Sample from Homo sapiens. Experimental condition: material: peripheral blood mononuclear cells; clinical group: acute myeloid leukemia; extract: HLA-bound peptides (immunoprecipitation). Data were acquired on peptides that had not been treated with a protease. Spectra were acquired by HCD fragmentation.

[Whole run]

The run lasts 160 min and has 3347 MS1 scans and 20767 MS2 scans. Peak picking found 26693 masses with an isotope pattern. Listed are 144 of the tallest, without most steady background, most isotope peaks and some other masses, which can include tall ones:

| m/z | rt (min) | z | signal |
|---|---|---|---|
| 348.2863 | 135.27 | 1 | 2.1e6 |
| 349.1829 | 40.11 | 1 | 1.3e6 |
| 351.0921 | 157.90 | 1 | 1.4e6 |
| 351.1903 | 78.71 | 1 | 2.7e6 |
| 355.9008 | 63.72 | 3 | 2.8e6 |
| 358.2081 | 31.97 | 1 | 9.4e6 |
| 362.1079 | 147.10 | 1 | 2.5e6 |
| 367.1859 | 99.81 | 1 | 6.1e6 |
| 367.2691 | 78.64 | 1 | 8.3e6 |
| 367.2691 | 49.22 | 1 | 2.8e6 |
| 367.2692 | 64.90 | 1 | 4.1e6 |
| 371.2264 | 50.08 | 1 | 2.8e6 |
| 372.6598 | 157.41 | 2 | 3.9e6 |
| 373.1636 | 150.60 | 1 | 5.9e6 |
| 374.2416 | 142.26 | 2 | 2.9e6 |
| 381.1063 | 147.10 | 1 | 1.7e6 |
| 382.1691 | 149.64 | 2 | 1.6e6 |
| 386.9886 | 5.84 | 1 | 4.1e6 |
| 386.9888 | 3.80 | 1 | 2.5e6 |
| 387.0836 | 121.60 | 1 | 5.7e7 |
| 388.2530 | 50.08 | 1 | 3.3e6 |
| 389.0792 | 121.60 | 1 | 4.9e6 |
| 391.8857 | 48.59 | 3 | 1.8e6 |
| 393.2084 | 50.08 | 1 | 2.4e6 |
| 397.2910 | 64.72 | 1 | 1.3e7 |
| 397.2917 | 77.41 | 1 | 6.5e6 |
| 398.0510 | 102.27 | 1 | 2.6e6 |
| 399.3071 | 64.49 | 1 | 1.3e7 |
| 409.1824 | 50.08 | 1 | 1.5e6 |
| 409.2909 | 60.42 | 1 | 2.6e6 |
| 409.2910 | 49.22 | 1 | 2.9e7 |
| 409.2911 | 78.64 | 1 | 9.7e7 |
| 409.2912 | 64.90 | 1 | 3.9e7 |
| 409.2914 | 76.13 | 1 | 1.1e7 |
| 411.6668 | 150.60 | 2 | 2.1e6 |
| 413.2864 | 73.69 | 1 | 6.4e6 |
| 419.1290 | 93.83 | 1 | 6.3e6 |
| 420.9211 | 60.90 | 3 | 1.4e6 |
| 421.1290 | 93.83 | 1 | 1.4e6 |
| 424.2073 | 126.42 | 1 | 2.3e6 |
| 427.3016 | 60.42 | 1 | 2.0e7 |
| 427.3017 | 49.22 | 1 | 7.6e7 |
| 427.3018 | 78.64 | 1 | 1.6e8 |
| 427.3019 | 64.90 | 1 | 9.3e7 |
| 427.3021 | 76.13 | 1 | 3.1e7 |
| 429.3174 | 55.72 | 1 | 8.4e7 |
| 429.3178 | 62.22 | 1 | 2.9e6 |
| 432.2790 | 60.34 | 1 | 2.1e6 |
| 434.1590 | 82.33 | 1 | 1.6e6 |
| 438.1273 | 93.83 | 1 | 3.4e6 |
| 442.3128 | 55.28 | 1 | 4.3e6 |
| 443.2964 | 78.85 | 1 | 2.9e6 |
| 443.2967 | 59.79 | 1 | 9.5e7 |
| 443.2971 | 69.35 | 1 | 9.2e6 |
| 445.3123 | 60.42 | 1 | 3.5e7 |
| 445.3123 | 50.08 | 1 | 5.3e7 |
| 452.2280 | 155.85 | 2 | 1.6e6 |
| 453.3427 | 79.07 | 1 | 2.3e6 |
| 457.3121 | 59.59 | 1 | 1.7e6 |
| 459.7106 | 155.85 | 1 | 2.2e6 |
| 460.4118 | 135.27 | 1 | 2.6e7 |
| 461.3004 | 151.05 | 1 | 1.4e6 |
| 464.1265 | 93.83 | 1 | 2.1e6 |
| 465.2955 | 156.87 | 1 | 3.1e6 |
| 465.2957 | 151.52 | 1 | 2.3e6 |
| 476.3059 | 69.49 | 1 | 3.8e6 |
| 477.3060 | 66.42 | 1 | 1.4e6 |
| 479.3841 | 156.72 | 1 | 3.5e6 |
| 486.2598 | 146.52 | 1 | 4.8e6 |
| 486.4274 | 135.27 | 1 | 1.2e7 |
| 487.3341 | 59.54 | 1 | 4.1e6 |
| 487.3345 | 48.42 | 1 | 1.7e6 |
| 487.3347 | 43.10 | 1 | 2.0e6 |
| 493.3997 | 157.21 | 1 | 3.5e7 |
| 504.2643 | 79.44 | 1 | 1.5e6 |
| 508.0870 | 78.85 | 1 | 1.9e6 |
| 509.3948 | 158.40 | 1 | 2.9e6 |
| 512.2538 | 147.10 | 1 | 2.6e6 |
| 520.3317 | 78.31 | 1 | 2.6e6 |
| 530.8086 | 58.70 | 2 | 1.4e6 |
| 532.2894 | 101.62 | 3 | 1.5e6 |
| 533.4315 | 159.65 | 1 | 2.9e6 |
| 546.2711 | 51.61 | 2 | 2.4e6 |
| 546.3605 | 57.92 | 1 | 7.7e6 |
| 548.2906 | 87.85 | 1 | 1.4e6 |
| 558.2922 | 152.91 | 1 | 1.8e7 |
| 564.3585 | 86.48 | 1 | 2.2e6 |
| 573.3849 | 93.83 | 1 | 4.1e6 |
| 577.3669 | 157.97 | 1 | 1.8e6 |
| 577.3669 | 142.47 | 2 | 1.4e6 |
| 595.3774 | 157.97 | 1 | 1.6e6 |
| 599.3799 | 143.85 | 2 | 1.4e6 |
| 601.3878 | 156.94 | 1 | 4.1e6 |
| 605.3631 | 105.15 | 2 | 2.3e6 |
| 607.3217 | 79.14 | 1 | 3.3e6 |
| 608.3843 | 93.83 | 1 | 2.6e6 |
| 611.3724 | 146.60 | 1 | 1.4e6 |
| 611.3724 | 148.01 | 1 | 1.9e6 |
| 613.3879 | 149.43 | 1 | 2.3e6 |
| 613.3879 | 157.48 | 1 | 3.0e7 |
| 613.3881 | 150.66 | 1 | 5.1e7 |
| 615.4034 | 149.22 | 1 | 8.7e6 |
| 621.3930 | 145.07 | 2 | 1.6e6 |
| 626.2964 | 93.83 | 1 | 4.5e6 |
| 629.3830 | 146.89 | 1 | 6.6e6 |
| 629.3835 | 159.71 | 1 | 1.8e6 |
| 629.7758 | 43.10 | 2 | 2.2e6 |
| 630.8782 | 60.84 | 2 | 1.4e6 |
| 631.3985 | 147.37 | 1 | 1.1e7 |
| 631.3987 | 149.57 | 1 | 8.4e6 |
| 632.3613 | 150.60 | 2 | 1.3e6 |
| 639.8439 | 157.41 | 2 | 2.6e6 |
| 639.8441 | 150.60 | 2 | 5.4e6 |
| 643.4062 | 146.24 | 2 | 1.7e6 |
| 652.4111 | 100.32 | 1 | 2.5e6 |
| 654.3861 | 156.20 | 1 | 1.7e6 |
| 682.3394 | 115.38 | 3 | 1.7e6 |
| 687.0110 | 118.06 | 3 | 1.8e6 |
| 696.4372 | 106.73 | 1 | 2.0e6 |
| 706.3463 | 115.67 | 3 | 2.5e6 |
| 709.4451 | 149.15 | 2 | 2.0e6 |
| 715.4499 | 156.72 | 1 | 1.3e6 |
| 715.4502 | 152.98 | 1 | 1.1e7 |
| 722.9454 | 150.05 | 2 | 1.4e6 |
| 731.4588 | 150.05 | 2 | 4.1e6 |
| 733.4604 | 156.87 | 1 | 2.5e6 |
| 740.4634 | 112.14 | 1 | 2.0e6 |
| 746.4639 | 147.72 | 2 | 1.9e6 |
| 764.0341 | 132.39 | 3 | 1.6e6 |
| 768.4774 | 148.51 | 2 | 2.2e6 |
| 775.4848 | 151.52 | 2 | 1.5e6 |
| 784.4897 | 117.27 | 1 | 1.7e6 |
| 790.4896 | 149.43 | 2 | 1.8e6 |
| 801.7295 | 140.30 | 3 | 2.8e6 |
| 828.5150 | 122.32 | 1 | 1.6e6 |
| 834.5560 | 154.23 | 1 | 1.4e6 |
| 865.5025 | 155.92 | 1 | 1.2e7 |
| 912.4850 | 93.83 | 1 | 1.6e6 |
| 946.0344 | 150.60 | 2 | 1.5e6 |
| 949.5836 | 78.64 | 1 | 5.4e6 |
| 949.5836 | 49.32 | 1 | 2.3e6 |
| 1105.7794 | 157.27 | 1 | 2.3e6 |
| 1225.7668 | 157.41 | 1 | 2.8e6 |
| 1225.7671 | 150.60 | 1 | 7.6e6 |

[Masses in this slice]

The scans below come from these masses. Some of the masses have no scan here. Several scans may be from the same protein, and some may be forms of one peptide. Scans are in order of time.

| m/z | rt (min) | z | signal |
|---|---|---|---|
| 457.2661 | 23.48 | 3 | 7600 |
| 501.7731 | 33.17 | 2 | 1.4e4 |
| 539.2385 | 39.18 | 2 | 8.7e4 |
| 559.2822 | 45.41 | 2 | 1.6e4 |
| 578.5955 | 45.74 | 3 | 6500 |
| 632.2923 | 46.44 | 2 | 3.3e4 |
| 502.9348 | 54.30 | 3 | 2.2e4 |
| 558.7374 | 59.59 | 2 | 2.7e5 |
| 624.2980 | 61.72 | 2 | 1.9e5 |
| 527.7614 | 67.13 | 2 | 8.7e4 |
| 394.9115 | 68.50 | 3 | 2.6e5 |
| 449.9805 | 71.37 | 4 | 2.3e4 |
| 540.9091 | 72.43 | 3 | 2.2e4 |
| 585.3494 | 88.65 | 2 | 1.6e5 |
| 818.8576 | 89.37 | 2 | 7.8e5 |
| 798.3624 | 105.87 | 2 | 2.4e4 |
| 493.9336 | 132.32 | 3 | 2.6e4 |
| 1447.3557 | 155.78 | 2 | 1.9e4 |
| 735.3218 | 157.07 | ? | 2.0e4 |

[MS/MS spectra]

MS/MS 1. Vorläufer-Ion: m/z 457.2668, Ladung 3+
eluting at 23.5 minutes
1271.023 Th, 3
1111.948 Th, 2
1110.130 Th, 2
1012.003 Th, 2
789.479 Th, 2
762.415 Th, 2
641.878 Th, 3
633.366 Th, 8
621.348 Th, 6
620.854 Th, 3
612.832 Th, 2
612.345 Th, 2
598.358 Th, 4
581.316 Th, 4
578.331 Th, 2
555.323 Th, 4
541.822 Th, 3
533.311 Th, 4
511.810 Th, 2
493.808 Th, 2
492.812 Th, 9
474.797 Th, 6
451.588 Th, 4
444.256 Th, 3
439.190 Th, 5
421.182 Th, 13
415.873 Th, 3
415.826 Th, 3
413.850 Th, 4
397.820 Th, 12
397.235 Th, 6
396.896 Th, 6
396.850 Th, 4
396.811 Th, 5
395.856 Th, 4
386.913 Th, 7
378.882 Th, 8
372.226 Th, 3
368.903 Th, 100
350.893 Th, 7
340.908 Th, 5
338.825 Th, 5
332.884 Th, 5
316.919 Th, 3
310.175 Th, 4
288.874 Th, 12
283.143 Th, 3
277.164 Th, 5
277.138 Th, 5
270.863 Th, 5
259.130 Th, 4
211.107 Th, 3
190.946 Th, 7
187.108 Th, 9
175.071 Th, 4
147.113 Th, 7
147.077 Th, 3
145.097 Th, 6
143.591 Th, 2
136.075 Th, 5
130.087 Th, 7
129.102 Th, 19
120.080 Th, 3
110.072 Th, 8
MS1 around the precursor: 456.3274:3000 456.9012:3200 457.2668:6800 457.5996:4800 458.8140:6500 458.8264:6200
Annotation: 147.113 (y1 +K); 789.479 (y6); 541.822 (y8++ +RH); 598.358 (y9++ +I); 641.878 (y10++ +S); 175.071 (b2 +SS); 444.256 (b4 +IR); 581.316 (b5 +H); 555.323 (b9++); 612.345 (b10++ +N); 129.102 (y1-H2O); 130.087 (y1-NH3); 372.226 (y3-NH3); 533.311 (y8-NH3++); 633.366 (y10-NH3++); 147.077 (a2); 451.588 (precursor-NH3+++); 110.072 (Imm-H)
Interpretation: SSIRHMIRKNK
Confidence in the match: very high
From: Large ribosomal subunit protein eL28 (RPL28, P46779)

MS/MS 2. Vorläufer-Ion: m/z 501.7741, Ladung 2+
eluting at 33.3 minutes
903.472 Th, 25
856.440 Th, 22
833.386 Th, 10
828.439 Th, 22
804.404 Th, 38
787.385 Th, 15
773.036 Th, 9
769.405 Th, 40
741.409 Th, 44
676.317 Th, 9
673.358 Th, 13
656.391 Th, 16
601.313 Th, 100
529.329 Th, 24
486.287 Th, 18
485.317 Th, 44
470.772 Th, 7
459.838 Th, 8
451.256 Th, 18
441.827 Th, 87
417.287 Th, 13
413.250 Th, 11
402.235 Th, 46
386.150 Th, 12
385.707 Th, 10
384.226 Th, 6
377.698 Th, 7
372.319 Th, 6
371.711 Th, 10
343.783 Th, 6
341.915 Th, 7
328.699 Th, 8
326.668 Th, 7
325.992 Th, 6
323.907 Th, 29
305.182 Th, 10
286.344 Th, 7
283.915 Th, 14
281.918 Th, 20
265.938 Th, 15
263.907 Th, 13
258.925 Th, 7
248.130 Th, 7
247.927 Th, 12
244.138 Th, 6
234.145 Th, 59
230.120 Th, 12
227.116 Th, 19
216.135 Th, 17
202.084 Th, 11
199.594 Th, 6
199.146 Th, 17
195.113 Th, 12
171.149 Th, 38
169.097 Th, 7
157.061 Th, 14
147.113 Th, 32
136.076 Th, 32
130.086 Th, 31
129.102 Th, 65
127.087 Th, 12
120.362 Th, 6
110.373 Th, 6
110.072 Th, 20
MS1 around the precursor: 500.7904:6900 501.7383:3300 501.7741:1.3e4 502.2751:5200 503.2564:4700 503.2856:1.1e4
Annotation: 147.113 (y1 +K); 234.145 (y2 +S); 305.182 (y3 +A); 402.235 (y4 +P); 673.358 (y6 +RD); 804.404 (y7 +M); 903.472 (y8 +V); 199.146 (b2 +VV); 486.287 (b4 +MR); 601.313 (b5 +D); 769.405 (b7 +PA); 856.440 (b8 +S); 129.102 (y1-H2O); 130.086 (y1-NH3); 216.135 (y2-H2O); 384.226 (y4-H2O); 171.149 (a2); 741.409 (a7); 828.439 (a8); 169.097 (internal PA)
Interpretation: VVMRDPASK
Confidence in the match: very high
From: Heterogeneous nuclear ribonucleoproteins A2/B1 (HNRNPA2B1, P22626)

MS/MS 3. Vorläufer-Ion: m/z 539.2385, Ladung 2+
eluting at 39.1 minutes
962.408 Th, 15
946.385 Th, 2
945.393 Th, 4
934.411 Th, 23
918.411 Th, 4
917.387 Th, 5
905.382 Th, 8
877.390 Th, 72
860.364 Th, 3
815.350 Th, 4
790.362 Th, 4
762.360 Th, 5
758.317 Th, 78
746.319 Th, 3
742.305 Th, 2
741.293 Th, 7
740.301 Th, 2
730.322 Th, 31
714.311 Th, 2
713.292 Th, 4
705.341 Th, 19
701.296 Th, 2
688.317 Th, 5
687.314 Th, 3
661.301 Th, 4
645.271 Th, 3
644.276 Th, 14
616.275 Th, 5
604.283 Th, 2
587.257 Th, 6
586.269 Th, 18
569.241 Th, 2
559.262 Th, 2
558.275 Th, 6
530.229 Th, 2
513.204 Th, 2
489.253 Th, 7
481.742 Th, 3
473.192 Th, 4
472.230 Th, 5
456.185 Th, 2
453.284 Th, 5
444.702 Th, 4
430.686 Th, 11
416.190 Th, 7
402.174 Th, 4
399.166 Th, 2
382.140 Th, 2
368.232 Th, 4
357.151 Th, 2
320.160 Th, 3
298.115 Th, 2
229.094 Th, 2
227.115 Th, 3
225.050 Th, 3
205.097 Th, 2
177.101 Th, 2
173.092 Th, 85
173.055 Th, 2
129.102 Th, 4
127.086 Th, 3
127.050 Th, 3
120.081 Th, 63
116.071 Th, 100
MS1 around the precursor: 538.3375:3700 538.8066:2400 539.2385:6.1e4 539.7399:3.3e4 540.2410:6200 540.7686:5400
Annotation: 116.071 (y1 +P); 173.092 (y2 +G); 320.160 (y3 +F); 173.055 (b2 +GD); 416.190 (b4 +SR); 530.229 (b6 +GG); 587.257 (b7 +G); 644.276 (b8 +G); 758.317 (b9 +N); 905.382 (b10 +F); 962.408 (b11 +G); 645.271 (y8-NH3); 444.702 (y10-NH3++); 399.166 (b4-NH3); 456.185 (b5-NH3); 513.204 (b6-NH3); 569.241 (b7-H2O); 740.301 (b9-H2O); 741.293 (b9-NH3); 945.393 (b11-NH3); 473.192 (b11-NH3++); 559.262 (a7); 730.322 (a9); 877.390 (a10); 934.411 (a11); 177.101 (internal FG-CO); 205.097 (internal FG); 229.094 (internal GGN); 120.081 (Imm-F)
Interpretation: GDSRGGGGNFGP
Confidence in the match: very high
From: Heterogeneous nuclear ribonucleoproteins A2/B1 (HNRNPA2B1, P22626)

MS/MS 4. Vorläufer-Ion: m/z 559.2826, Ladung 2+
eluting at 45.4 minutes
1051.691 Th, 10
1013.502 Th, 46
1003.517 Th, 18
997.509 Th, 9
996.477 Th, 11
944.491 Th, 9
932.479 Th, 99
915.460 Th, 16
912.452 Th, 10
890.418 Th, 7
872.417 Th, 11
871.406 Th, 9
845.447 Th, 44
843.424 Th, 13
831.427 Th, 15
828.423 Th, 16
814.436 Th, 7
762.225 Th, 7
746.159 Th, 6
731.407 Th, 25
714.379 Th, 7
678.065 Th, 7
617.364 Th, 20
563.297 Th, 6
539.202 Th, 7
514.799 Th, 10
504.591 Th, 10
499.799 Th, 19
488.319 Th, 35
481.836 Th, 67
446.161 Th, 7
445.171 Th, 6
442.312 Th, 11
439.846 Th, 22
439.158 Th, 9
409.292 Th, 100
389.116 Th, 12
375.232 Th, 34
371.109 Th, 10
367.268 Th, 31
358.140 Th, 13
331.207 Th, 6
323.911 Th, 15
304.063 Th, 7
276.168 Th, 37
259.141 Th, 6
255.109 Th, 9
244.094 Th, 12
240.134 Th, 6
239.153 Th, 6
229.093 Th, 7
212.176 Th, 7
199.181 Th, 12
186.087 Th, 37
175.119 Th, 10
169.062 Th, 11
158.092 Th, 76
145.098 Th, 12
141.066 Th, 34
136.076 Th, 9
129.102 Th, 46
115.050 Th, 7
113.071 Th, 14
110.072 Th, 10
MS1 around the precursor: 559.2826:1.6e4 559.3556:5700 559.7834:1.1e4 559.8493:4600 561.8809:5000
Annotation: 276.168 (y2 +RT); 375.232 (y3 +V); 488.319 (y4 +L); 617.364 (y5 +E); 731.407 (y6 +N); 845.447 (y7 +N); 932.479 (y8 +S); 1003.517 (y9 +A); 186.087 (b2 +NA); 259.141 (y2-NH3); 714.379 (y6-NH3); 828.423 (y7-NH3); 915.460 (y8-NH3); 169.062 (b2-NH3); 255.109 (b3-H2O); 158.092 (a2); 445.171 (internal SNNE)
Interpretation: NASNNELVRT
Confidence in the match: very high
From: Small ribosomal subunit protein eS8 (RPS8, P62241)

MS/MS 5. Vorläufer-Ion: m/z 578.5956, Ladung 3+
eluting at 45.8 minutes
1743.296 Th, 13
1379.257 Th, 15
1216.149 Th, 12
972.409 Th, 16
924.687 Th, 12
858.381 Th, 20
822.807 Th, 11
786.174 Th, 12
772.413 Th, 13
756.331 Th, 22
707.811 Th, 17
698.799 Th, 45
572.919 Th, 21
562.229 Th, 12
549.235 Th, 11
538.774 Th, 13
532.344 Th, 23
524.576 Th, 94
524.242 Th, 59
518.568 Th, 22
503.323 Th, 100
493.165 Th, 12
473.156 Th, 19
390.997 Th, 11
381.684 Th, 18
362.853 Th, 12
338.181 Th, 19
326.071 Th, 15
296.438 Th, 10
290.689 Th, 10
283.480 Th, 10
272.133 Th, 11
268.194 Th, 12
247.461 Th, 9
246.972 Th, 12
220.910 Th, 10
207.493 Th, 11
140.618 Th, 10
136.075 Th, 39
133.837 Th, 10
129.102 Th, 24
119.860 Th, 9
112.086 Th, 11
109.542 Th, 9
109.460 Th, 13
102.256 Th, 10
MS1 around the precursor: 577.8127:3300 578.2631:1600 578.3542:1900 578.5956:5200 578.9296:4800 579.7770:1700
Annotation: 338.181 (y2 +RY); 858.381 (y7); 972.409 (y8 +N); 272.133 (b2 +RD); 549.235 (b4 +YN); 381.684 (b6++ +GR); 698.799 (b12++); 572.919 (precursor-NH3+++); 112.086 (Imm-R-NH3); 136.075 (Imm-Y)
Interpretation: RDYNGRNQGGYDRY
Confidence in the match: high
From: RNA-binding protein 3 (RBM3, P98179)

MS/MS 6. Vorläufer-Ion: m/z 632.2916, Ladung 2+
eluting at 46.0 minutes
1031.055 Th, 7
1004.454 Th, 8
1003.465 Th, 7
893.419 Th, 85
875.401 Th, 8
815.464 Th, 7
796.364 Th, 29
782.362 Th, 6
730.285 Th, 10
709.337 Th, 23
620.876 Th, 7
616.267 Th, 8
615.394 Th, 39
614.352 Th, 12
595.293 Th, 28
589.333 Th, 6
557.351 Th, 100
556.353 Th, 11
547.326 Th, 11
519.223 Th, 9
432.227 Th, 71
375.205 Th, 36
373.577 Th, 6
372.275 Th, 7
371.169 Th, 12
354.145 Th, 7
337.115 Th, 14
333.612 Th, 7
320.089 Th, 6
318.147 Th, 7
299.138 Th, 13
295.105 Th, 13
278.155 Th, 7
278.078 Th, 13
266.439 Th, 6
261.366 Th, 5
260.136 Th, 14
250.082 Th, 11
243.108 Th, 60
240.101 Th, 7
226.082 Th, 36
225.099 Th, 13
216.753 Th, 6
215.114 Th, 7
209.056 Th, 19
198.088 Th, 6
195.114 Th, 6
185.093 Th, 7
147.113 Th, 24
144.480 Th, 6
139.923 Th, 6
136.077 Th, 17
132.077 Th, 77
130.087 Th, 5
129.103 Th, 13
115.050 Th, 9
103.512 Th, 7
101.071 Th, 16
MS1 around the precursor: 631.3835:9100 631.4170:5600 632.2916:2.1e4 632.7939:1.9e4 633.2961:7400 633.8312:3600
Annotation: 147.113 (y1 +K); 278.155 (y2 +M); 375.205 (y3 +P); 432.227 (y4 +G); 595.293 (y5 +Y); 709.337 (y6 +N); 796.364 (y7 +S); 893.419 (y8 +P); 243.108 (b2 +NQ); 371.169 (b3 +Q); 129.103 (y1-H2O); 130.087 (y1-NH3); 875.401 (y8-H2O); 1003.465 (y9-H2O); 1004.454 (y9-NH3); 225.099 (b2-H2O); 226.082 (b2-NH3); 354.145 (b3-NH3); 215.114 (a2); 185.093 (internal PS); 299.138 (internal PSN); 318.147 (internal YGP); 519.223 (internal PSNYG); 101.071 (Imm-Q); 136.077 (Imm-Y)
Interpretation: NQQPSNYGPMK
Confidence in the match: very high
From: Heterogeneous nuclear ribonucleoproteins A2/B1 (HNRNPA2B1, P22626)

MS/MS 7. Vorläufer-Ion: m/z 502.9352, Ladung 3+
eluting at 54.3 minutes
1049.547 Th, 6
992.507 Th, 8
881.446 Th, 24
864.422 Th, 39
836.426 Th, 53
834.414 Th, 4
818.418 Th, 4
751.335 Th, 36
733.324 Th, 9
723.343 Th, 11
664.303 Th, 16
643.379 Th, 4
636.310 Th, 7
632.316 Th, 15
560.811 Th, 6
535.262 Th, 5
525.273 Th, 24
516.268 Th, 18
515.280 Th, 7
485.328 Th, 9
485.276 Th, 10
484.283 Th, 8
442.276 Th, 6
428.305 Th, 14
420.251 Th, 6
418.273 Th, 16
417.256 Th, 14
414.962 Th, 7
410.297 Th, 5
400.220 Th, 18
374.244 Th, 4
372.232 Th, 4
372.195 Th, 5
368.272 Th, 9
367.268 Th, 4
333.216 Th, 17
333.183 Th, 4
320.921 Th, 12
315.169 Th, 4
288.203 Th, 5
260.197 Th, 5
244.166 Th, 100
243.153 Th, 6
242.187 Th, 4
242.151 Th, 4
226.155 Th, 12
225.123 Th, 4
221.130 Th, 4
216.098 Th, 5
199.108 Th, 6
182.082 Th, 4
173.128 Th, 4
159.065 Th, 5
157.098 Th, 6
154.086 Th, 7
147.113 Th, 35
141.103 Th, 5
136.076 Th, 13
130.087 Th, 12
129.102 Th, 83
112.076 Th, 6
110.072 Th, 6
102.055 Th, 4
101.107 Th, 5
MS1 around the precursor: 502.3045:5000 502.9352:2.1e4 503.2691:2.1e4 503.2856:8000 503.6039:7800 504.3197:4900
Annotation: 147.113 (y1 +K); 244.166 (y2 +P); 515.280 (y5 +GVD); 643.379 (y6 +K); 216.098 (b2 +SQ); 372.195 (b3 +R); 535.262 (b4 +Y); 664.303 (b5 +E); 751.335 (b6 +S); 864.422 (b7 +L); 992.507 (b8 +K); 1049.547 (b9 +G); 525.273 (b9++); 632.316 (b11++ +VD); 129.102 (y1-H2O); 130.087 (y1-NH3); 226.155 (y2-H2O); 733.324 (b6-H2O); 516.268 (b9-H2O++); 636.310 (a5); 723.343 (a6); 836.426 (a7); 157.098 (internal GV); 242.187 (internal LK); 400.220 (internal KGVD); 101.107 (Imm-K); 102.055 (Imm-E); 136.076 (Imm-Y)
Interpretation: SQRYESLKGVDPK
Confidence in the match: very high
From: Large ribosomal subunit protein eL29 (RPL29, P47914)

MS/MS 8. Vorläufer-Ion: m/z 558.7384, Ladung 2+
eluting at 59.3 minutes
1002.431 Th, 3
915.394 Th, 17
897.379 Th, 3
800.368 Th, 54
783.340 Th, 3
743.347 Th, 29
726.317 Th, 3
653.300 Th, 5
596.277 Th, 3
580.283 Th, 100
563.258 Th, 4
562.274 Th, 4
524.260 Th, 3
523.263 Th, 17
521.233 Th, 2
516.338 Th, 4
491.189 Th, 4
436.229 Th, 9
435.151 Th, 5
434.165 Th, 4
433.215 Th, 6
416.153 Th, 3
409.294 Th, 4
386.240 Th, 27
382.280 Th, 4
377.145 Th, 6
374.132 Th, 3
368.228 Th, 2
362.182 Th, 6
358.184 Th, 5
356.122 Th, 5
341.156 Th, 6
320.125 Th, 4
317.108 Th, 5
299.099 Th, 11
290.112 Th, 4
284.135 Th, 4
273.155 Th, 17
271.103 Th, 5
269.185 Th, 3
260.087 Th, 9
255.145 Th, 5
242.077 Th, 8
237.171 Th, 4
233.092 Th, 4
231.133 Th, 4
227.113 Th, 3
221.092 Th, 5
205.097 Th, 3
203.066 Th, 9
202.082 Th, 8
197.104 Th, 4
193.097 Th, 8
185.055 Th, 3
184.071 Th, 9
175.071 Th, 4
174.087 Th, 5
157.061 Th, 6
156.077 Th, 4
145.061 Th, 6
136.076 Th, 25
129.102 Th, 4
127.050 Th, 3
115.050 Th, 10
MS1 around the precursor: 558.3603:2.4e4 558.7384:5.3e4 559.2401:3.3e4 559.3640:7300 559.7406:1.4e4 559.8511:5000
Annotation: 436.229 (y4); 523.263 (y5 +S); 580.283 (y6 +G); 743.347 (y7 +Y); 800.368 (y8 +G); 915.394 (y9 +D); 1002.431 (y10 +S); 115.050 (b2 +GG); 202.082 (b3 +S); 317.108 (b4 +D); 374.132 (b5 +G); 205.097 (y2-H2O); 362.182 (y3-NH3); 562.274 (y6-H2O); 563.258 (y6-NH3); 726.317 (y7-NH3); 783.340 (y8-NH3); 897.379 (y9-H2O); 184.071 (b3-H2O); 299.099 (b4-H2O); 356.122 (b5-H2O); 174.087 (a3); 127.050 (internal GS-H2O); 145.061 (internal GS); 175.071 (internal SD-CO); 185.055 (internal SD-H2O); 193.097 (internal GY-CO); 203.066 (internal SD); 221.092 (internal GY); 242.077 (internal GSD-H2O); 260.087 (internal GSD); 358.184 (internal GSGR); 136.076 (Imm-Y)
Interpretation: GGSDGYGSGRGF
Confidence in the match: very high
From: Heterogeneous nuclear ribonucleoproteins A2/B1 (HNRNPA2B1, P22626)

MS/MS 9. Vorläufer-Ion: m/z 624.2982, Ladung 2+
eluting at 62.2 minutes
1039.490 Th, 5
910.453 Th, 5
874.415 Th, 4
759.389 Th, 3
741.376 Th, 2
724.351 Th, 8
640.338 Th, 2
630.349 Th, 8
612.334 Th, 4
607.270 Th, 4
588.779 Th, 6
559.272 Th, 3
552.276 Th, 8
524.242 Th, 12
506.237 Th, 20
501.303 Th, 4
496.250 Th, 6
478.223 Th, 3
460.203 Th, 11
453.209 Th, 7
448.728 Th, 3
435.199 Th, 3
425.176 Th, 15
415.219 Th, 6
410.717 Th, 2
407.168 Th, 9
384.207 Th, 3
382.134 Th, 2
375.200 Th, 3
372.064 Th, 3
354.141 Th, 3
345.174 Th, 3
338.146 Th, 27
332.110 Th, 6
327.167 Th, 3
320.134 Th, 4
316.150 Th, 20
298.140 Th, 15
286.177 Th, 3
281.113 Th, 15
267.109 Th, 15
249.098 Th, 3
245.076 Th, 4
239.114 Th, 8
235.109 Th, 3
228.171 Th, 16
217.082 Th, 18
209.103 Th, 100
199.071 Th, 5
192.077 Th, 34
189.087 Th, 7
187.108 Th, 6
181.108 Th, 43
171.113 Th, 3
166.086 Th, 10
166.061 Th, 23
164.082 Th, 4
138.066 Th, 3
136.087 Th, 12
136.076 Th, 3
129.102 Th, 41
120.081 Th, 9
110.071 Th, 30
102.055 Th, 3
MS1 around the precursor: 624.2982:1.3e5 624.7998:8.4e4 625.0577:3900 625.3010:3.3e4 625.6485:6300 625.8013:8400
Annotation: 166.086 (y1 +F); 281.113 (y2 +D); 724.351 (y6); 910.453 (y8 +SV); 1039.490 (y9 +E); 588.779 (y10++ +H); 209.103 (b2 +AH); 338.146 (b3 +E); 425.176 (b4 +S); 524.242 (b5 +V); 607.270 (y5-H2O); 320.134 (b3-H2O); 407.168 (b4-H2O); 506.237 (b5-H2O); 410.717 (b8-H2O++); 181.108 (a2); 496.250 (a5); 187.108 (internal SV); 189.087 (internal ES-CO); 199.071 (internal ES-H2O); 217.082 (internal ES); 228.171 (internal VK); 239.114 (internal HE-CO); 245.076 (internal ED); 249.098 (internal HE-H2O); 267.109 (internal HE); 286.177 (internal SVV); 298.140 (internal ESV-H2O); 316.150 (internal ESV); 327.167 (internal KSE-H2O); 332.110 (internal SED); 345.174 (internal KSE); 354.141 (internal HES); 415.219 (internal ESVV); 453.209 (internal HESV); 460.203 (internal KSED); 102.055 (Imm-E); 110.071 (Imm-H); 120.081 (Imm-F)
Interpretation: AHESVVKSEDF
Confidence in the match: very high
From: Cytochrome c oxidase subunit 4 isoform 1, mitochondrial (COX4I1, P13073)

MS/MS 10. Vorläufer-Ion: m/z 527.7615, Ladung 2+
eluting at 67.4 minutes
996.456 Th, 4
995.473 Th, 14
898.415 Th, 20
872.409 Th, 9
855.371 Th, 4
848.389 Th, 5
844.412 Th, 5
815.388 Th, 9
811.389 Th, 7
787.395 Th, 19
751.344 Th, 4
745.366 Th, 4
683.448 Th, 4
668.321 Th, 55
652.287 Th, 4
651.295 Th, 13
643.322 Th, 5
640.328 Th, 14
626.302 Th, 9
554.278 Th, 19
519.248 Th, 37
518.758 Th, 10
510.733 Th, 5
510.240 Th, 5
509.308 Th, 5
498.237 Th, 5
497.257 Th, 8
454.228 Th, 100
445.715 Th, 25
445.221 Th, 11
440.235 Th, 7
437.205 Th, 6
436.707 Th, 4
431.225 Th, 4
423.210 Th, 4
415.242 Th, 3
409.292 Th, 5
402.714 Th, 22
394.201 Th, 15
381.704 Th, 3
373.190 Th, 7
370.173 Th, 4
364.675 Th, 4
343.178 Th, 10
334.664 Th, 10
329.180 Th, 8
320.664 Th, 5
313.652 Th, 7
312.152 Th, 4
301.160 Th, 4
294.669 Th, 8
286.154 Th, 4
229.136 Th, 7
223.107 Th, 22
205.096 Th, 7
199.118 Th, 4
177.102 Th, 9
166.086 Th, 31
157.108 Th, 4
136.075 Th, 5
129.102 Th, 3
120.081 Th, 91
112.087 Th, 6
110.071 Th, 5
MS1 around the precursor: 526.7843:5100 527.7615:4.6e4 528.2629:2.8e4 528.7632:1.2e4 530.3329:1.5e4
Annotation: 166.086 (y1 +F); 223.107 (y2 +G); 370.173 (y3 +F); 811.389 (y8); 898.415 (y9 +S); 301.160 (b3 +RSG); 286.154 (b6++ +RGG); 343.178 (b7++ +N); 445.221 (b9++ +FG); 205.096 (y2-H2O); 440.235 (b4-NH3); 497.257 (b5-NH3); 554.278 (b6-NH3); 668.321 (b7-NH3); 334.664 (b7-NH3++); 815.388 (b8-NH3); 872.409 (b9-NH3); 436.707 (b9-NH3++); 518.758 (precursor-H2O++); 519.248 (precursor-NH3++); 112.087 (Imm-R-NH3); 120.081 (Imm-F)
Interpretation: RSGRGGNFGF
Confidence in the match: very high
From: Heterogeneous nuclear ribonucleoproteins A2/B1 (HNRNPA2B1, P22626)

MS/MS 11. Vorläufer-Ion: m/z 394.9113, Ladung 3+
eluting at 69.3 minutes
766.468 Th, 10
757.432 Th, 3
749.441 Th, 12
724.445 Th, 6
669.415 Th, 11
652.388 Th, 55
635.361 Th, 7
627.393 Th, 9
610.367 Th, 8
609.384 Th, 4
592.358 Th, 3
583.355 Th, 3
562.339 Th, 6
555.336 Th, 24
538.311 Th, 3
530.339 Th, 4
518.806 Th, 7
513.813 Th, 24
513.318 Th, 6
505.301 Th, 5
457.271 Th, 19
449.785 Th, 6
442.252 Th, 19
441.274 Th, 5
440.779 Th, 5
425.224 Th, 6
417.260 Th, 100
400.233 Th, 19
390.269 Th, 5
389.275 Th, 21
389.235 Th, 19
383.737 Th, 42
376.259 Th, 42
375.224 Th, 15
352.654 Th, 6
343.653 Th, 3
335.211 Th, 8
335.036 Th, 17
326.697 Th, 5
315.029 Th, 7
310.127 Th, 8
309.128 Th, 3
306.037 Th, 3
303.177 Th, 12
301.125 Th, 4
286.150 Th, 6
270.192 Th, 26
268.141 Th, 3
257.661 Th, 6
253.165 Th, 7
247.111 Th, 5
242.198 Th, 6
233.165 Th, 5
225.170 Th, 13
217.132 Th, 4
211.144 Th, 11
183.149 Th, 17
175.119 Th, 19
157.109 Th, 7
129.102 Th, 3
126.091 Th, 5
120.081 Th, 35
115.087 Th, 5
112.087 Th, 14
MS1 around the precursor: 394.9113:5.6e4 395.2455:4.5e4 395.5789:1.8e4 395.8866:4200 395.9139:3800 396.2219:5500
Annotation: 175.119 (y1 +R); 303.177 (y2 +Q); 669.415 (y5 +PLR); 335.211 (y5++); 766.468 (y6 +P); 383.737 (y6++); 457.271 (y7++ +F); 513.813 (y8++ +L); 270.192 (b2 +RL); 417.260 (b3 +F); 257.661 (b4++ +P); 724.445 (b6 +PL); 440.779 (b7++ +R); 157.109 (y1-H2O); 286.150 (y2-NH3); 442.252 (y3-NH3); 555.336 (y4-NH3); 652.388 (y5-NH3); 326.697 (y5-NH3++); 749.441 (y6-NH3); 375.224 (y6-NH3++); 505.301 (y8-NH3++); 253.165 (b2-NH3); 400.233 (b3-NH3); 242.198 (a2); 389.235 (precursor-NH3+++); 183.149 (internal PL-CO); 211.144 (internal PL); 592.358 (internal PPLRQ); 112.087 (Imm-R-NH3); 120.081 (Imm-F)
Interpretation: RLFPPLRQR
Confidence in the match: very high
From: Ubiquitin-associated domain-containing protein 2 (UBAC2, Q8NBM4)

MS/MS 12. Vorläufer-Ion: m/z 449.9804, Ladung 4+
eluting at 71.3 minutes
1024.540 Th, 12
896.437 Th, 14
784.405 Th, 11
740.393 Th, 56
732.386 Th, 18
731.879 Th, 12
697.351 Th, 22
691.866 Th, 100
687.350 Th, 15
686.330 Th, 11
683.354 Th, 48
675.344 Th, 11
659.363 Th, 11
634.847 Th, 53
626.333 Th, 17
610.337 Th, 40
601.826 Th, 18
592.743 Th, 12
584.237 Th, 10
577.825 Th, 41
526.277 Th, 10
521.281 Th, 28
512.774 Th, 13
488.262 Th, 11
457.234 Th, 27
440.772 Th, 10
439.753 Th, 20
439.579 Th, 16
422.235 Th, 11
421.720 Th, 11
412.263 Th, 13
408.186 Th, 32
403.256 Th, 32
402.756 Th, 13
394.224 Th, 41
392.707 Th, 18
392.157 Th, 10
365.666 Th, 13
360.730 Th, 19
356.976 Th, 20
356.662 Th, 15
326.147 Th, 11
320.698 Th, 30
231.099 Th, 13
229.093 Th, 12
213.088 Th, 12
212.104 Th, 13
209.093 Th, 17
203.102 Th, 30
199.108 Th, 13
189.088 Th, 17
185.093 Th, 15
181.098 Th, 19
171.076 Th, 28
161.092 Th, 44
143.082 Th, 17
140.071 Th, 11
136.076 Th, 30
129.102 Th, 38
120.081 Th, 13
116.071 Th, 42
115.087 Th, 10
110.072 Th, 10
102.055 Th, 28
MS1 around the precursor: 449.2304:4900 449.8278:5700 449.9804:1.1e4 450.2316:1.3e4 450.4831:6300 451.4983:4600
Annotation: 686.330 (y5); 421.720 (y6++ +R); 457.234 (y7++ +A); 521.281 (y8++ +K); 577.825 (y9++ +L); 634.847 (y10++ +N); 691.866 (y11++ +N); 740.393 (y12++ +P); 189.088 (b2 +ST); 896.437 (y7-NH3); 1024.540 (y8-NH3); 512.774 (y8-NH3++); 626.333 (y10-NH3++); 683.354 (y11-NH3++); 731.879 (y12-NH3++); 171.076 (b2-H2O); 161.092 (a2); 203.102 (internal TE-CO); 212.104 (internal PN); 213.088 (internal TE-H2O); 229.093 (internal NN); 231.099 (internal TE); 326.147 (internal PNN); 102.055 (Imm-E); 120.081 (Imm-F); 136.076 (Imm-Y); 732.386 (y12-NH3++ 13C)
Interpretation: STEPNNLKARNSFRY
Confidence in the match: very high
From: Large ribosomal subunit protein eL28 (RPL28, P46779)

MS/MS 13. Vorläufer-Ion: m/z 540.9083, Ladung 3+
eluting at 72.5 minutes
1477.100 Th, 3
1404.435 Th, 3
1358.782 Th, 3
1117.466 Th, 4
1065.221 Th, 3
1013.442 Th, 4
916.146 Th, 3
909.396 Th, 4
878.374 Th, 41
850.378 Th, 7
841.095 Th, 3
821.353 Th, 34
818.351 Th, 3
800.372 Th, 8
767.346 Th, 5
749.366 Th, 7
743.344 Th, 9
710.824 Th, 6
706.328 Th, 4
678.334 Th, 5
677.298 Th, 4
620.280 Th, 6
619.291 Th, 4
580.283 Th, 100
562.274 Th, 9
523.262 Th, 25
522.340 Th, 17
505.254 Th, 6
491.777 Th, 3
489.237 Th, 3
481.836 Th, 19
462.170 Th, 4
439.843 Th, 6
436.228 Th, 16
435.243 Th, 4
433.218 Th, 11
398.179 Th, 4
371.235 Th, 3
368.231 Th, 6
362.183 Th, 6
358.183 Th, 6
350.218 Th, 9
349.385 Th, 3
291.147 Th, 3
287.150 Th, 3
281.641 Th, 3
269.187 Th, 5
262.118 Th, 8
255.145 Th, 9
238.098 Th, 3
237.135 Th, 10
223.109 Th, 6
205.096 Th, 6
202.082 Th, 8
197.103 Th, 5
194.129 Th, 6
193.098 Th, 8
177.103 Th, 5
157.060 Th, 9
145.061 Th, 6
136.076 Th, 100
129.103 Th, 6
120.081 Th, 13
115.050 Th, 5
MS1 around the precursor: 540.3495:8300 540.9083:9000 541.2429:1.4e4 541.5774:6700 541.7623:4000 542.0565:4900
Against scan 8, this peptide measures about 504.24 Da heavier. The peaks in common include that scan's y4, y5, y6, y7 and y8. Shifted by that mass: that scan's b2 to 619.291 (b6 here), b3 to 706.328 (b7 here), b4 to 821.353 (b8 here), b5 to 878.374 (b9 here).
Annotation: 223.109 (y2 +GF); 436.228 (y4 +GR); 523.262 (y5 +S); 580.283 (y6 +G); 743.344 (y7 +Y); 800.372 (y8 +G); 767.346 (y15++); 202.082 (b2 +SN); 505.254 (b4 +FR); 562.274 (b5 +G); 281.641 (b5++); 619.291 (b6 +G); 706.328 (b7 +S); 821.353 (b8 +D); 878.374 (b9 +G); 205.096 (y2-H2O); 362.183 (y3-NH3); 678.334 (a7); 850.378 (a9); 115.050 (internal GG); 145.061 (internal GS); 262.118 (internal NF); 358.183 (internal RGGS); 120.081 (Imm-F); 136.076 (Imm-Y)
Interpretation: SNFRGGSDGYGSGRGF
Confidence in the match: very high
From: Heterogeneous nuclear ribonucleoproteins A2/B1 (HNRNPA2B1, P22626)

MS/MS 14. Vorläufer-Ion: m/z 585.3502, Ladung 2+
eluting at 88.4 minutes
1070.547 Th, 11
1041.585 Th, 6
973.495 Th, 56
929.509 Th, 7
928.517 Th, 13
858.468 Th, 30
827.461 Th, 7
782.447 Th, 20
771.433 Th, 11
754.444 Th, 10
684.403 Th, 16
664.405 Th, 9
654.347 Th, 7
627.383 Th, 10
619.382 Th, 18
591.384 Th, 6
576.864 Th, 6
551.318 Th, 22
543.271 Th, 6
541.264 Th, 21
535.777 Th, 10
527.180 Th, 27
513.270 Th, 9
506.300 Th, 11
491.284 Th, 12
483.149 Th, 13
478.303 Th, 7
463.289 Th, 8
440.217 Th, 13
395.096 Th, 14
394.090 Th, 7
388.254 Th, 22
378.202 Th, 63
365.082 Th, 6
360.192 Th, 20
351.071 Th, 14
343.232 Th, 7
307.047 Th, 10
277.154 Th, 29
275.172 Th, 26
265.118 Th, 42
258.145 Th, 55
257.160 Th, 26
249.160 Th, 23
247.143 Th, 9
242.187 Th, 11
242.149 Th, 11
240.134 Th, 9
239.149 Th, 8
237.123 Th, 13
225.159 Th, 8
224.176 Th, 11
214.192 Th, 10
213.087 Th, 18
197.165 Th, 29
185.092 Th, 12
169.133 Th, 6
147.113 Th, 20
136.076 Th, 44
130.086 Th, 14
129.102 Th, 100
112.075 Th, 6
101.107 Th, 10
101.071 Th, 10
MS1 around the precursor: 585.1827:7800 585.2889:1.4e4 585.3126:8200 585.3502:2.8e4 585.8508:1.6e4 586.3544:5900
Annotation: 147.113 (y1 +K); 275.172 (y2 +Q); 388.254 (y3 +L); 551.318 (y4 +Y); 491.284 (b4); 619.382 (b5 +K); 782.447 (b6 +Y); 129.102 (y1-H2O); 130.086 (y1-NH3); 257.160 (y2-H2O); 258.145 (y2-NH3); 463.289 (a4); 591.384 (a5); 754.444 (a6); 360.192 (internal LTY-H2O); 378.202 (internal LTY); 506.300 (internal LTYK); 101.071 (Imm-Q); 101.107 (Imm-K); 136.076 (Imm-Y)
Interpretation: ILTYKYLQK
Confidence in the match: very high
From: Mast/stem cell growth factor receptor Kit (KIT, P10721)

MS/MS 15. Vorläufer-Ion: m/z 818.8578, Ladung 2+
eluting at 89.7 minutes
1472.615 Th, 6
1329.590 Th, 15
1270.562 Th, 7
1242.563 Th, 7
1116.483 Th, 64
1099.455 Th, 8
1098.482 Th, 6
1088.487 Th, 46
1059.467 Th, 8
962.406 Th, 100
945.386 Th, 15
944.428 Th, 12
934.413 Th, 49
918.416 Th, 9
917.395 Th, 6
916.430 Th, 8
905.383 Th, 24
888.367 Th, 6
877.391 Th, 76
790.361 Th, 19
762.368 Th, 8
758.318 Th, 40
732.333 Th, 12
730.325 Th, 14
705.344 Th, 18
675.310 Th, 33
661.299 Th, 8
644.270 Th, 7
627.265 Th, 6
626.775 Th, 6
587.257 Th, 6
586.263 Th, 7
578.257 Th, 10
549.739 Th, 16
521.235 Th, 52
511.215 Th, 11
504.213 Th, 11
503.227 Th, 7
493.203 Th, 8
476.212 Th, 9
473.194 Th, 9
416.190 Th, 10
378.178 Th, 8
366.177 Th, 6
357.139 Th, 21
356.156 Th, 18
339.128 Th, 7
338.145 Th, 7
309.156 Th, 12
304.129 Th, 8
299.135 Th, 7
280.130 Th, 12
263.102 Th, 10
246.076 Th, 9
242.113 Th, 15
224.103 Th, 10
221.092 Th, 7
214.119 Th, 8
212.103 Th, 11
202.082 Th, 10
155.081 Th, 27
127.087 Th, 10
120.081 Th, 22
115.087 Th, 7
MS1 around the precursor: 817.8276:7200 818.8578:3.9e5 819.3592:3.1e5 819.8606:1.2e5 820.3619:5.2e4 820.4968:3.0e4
Compared with scan 3, this peptide measures about 559.24 Da heavier. The peaks in common include that scan's b4, b7, b8, b9, b10 and b11. Moved by the same mass: that scan's y1 to 675.310 (y7 here), y2 to 732.333 (y8 here).
Annotation: 280.130 (y2 +NF); 521.235 (y5 +PGS); 578.257 (y6 +G); 675.310 (y7 +P); 732.333 (y8 +G); 416.190 (b4); 587.257 (b7 +GGG); 644.270 (b8 +G); 758.318 (b9 +N); 905.383 (b10 +F); 962.406 (b11 +G); 1059.467 (b12 +P); 1116.483 (b13 +G); 1270.562 (b15 +PG); 263.102 (y2-NH3); 503.227 (y5-H2O); 504.213 (y5-NH3); 888.367 (b10-NH3); 945.386 (b11-NH3); 473.194 (b11-NH3++); 1098.482 (b13-H2O); 1099.455 (b13-NH3); 549.739 (b13-H2O++); 626.775 (b15-H2O++); 627.265 (b15-NH3++); 730.325 (a9); 877.391 (a10); 934.413 (a11); 1088.487 (a13); 1242.563 (a15); 127.087 (internal GP-CO); 155.081 (internal GP); 202.082 (internal SN); 212.103 (internal GPG); 224.103 (internal PGS-H2O); 242.113 (internal PGS); 299.135 (internal GPGS); 309.156 (internal GPGP); 356.156 (internal PGSN); 120.081 (Imm-F)
Interpretation: GDSRGGGGNFGPGPGSNF
Confidence in the match: very high
From: Heterogeneous nuclear ribonucleoproteins A2/B1 (HNRNPA2B1, P22626)

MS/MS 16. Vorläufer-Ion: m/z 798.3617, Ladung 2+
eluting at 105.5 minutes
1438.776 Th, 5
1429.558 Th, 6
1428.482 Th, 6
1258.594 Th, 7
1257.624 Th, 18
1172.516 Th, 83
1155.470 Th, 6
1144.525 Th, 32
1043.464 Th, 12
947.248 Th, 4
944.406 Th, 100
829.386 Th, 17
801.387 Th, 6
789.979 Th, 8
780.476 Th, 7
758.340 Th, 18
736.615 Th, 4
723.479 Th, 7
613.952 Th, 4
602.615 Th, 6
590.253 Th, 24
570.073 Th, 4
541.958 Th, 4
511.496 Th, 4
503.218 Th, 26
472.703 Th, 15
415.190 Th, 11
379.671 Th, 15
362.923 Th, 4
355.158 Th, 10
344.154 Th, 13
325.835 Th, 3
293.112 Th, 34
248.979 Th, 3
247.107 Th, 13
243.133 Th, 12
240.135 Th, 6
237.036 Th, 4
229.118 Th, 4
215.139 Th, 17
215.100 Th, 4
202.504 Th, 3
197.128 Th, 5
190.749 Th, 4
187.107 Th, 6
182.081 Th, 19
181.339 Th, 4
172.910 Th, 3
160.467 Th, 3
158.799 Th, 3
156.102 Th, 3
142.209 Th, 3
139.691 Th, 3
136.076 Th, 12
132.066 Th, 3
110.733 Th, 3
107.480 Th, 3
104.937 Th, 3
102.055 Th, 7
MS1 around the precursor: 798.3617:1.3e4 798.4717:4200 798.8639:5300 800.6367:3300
Annotation: 182.081 (y1 +Y); 503.218 (b5); 590.253 (b6 +S); 344.154 (b7++ +P); 758.340 (b8 +A); 379.671 (b8++); 829.386 (b9 +A); 415.190 (b9++); 944.406 (b10 +D); 472.703 (b10++); 1043.464 (b11 +V); 1172.516 (b12 +E); 293.112 (y2-H2O); 1155.470 (b12-NH3); 801.387 (a9); 1144.525 (a12); 187.107 (internal DV-CO); 215.100 (internal DV); 215.139 (internal EI-CO); 229.118 (internal VE); 240.135 (internal PAA); 243.133 (internal EI); 355.158 (internal PAAD); 102.055 (Imm-E); 136.076 (Imm-Y)
Interpretation: SRGSDSPAADVEIEY
Confidence in the match: very high
From: Splicing factor 3B subunit 2 (SF3B2, Q13435)

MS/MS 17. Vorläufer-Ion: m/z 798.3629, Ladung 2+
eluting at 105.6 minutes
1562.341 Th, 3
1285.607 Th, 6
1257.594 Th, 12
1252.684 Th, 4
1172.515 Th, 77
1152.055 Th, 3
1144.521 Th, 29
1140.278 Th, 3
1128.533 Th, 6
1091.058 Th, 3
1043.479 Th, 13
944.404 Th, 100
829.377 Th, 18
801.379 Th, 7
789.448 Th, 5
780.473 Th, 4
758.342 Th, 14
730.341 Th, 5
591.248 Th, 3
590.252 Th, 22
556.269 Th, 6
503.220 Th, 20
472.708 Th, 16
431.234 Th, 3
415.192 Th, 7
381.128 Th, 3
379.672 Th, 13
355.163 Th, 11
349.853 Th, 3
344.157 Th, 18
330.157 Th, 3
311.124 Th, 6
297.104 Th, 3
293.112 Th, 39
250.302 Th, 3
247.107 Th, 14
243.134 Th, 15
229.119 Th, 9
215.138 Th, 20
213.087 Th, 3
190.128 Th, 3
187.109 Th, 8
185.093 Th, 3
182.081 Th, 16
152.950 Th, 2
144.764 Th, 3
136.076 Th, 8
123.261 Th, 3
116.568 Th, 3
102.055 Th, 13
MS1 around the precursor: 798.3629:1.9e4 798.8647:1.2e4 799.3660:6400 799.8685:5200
Same precursor as scan 16 and at about the same time. Recurring here: that scan's b8++, b9, b9++, b10, b10++, b11, b12 and y1.
Annotation: 182.081 (y1 +Y); 311.124 (y2 +E); 503.220 (b5); 590.252 (b6 +S); 344.157 (b7++ +P); 758.342 (b8 +A); 379.672 (b8++); 829.377 (b9 +A); 415.192 (b9++); 944.404 (b10 +D); 472.708 (b10++); 1043.479 (b11 +V); 1172.515 (b12 +E); 1285.607 (b13 +I); 293.112 (y2-H2O); 801.379 (a9); 1144.521 (a12); 185.093 (internal SP); 215.138 (internal EI-CO); 229.119 (internal VE); 243.134 (internal EI); 355.163 (internal PAAD); 102.055 (Imm-E); 136.076 (Imm-Y)
Interpretation: SRGSDSPAADVEIEY
Confidence in the match: very high
From: Splicing factor 3B subunit 2 (SF3B2, Q13435)

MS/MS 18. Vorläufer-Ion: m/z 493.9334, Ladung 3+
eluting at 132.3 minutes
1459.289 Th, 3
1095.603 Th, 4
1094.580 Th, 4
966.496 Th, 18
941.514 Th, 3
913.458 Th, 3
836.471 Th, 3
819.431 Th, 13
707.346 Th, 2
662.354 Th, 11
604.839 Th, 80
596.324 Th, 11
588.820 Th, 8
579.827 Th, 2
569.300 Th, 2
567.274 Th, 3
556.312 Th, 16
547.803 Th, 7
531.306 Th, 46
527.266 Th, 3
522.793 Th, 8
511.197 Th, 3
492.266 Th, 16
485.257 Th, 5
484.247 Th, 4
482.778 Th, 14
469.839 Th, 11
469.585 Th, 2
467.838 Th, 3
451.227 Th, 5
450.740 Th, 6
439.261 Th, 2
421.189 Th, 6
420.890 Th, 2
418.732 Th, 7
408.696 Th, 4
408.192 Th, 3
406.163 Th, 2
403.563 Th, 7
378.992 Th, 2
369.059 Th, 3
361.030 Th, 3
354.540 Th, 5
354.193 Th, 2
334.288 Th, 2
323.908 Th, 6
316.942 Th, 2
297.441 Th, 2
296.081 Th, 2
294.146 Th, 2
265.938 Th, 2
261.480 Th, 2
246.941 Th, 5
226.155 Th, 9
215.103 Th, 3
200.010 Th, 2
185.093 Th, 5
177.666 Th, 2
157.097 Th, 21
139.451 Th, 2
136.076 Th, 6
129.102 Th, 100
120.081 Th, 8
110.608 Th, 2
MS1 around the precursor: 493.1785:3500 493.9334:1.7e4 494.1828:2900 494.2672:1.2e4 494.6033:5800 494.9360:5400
Annotation: 567.274 (y4); 418.732 (y6++ +LR); 492.266 (y7++ +F); 556.312 (y8++ +K); 604.839 (y9++ +P); 403.563 (y9+++); 662.354 (y10++ +D); 157.097 (b2 +GV); 819.431 (y6-NH3); 966.496 (y7-NH3); 1094.580 (y8-NH3); 547.803 (y8-NH3++); 596.324 (y9-NH3++); 129.102 (a2); 215.103 (internal VD); 226.155 (internal PK); 531.306 (internal FLRN); 120.081 (Imm-F)
Interpretation: GVDPKFLRNMRF
Confidence in the match: very high
From: Large ribosomal subunit protein eL29 (RPL29, P47914)

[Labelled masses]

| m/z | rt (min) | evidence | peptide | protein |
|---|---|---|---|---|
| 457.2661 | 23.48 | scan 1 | SSIRHMIRKNK | RPL28 |
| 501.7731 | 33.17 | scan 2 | VVMRDPASK | HNRNPA2B1 |
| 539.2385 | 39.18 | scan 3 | GDSRGGGGNFGP | HNRNPA2B1 |
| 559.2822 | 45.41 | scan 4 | NASNNELVRT | RPS8 |
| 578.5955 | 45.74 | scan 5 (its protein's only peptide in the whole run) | RDYNGRNQGGYDRY | RBM3 (rests on one peptide) |
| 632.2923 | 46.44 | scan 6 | NQQPSNYGPMK | HNRNPA2B1 |
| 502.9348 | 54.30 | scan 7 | SQRYESLKGVDPK | RPL29 |
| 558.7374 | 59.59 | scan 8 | GGSDGYGSGRGF | HNRNPA2B1 |
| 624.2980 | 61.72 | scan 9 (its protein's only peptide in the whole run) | AHESVVKSEDF | COX4I1 (rests on one peptide) |
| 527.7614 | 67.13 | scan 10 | RSGRGGNFGF | HNRNPA2B1 |
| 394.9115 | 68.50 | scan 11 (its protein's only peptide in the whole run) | RLFPPLRQR | UBAC2 (rests on one peptide) |
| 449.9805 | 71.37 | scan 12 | STEPNNLKARNSFRY | RPL28 |
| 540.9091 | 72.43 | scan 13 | SNFRGGSDGYGSGRGF | HNRNPA2B1 |
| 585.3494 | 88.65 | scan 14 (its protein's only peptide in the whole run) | ILTYKYLQK | KIT (rests on one peptide) |
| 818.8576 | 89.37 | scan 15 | GDSRGGGGNFGPGPGSNF | HNRNPA2B1 |
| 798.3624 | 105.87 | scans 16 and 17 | SRGSDSPAADVEIEY | SF3B2 |
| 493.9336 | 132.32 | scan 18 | GVDPKFLRNMRF | RPL29 |
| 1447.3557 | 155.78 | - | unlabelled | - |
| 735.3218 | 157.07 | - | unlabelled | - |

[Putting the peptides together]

- Scans 1 and 12: 2 peptides of Large ribosomal subunit protein eL28 (RPL28, P46779). These scans cover residues 26-40 and 91-101 of its 137 residues.
- Scans 2, 3, 6, 8, 10, 13 and 15: 7 peptides of Heterogeneous nuclear ribonucleoproteins A2/B1 (HNRNPA2B1, P22626). These scans cover residues 51-59, 200-240 and 307-317 of its 353 residues.
- Scans 7 and 18: 2 peptides of Large ribosomal subunit protein eL29 (RPL29, P47914). These scans cover residues 26-45 of its 159 residues.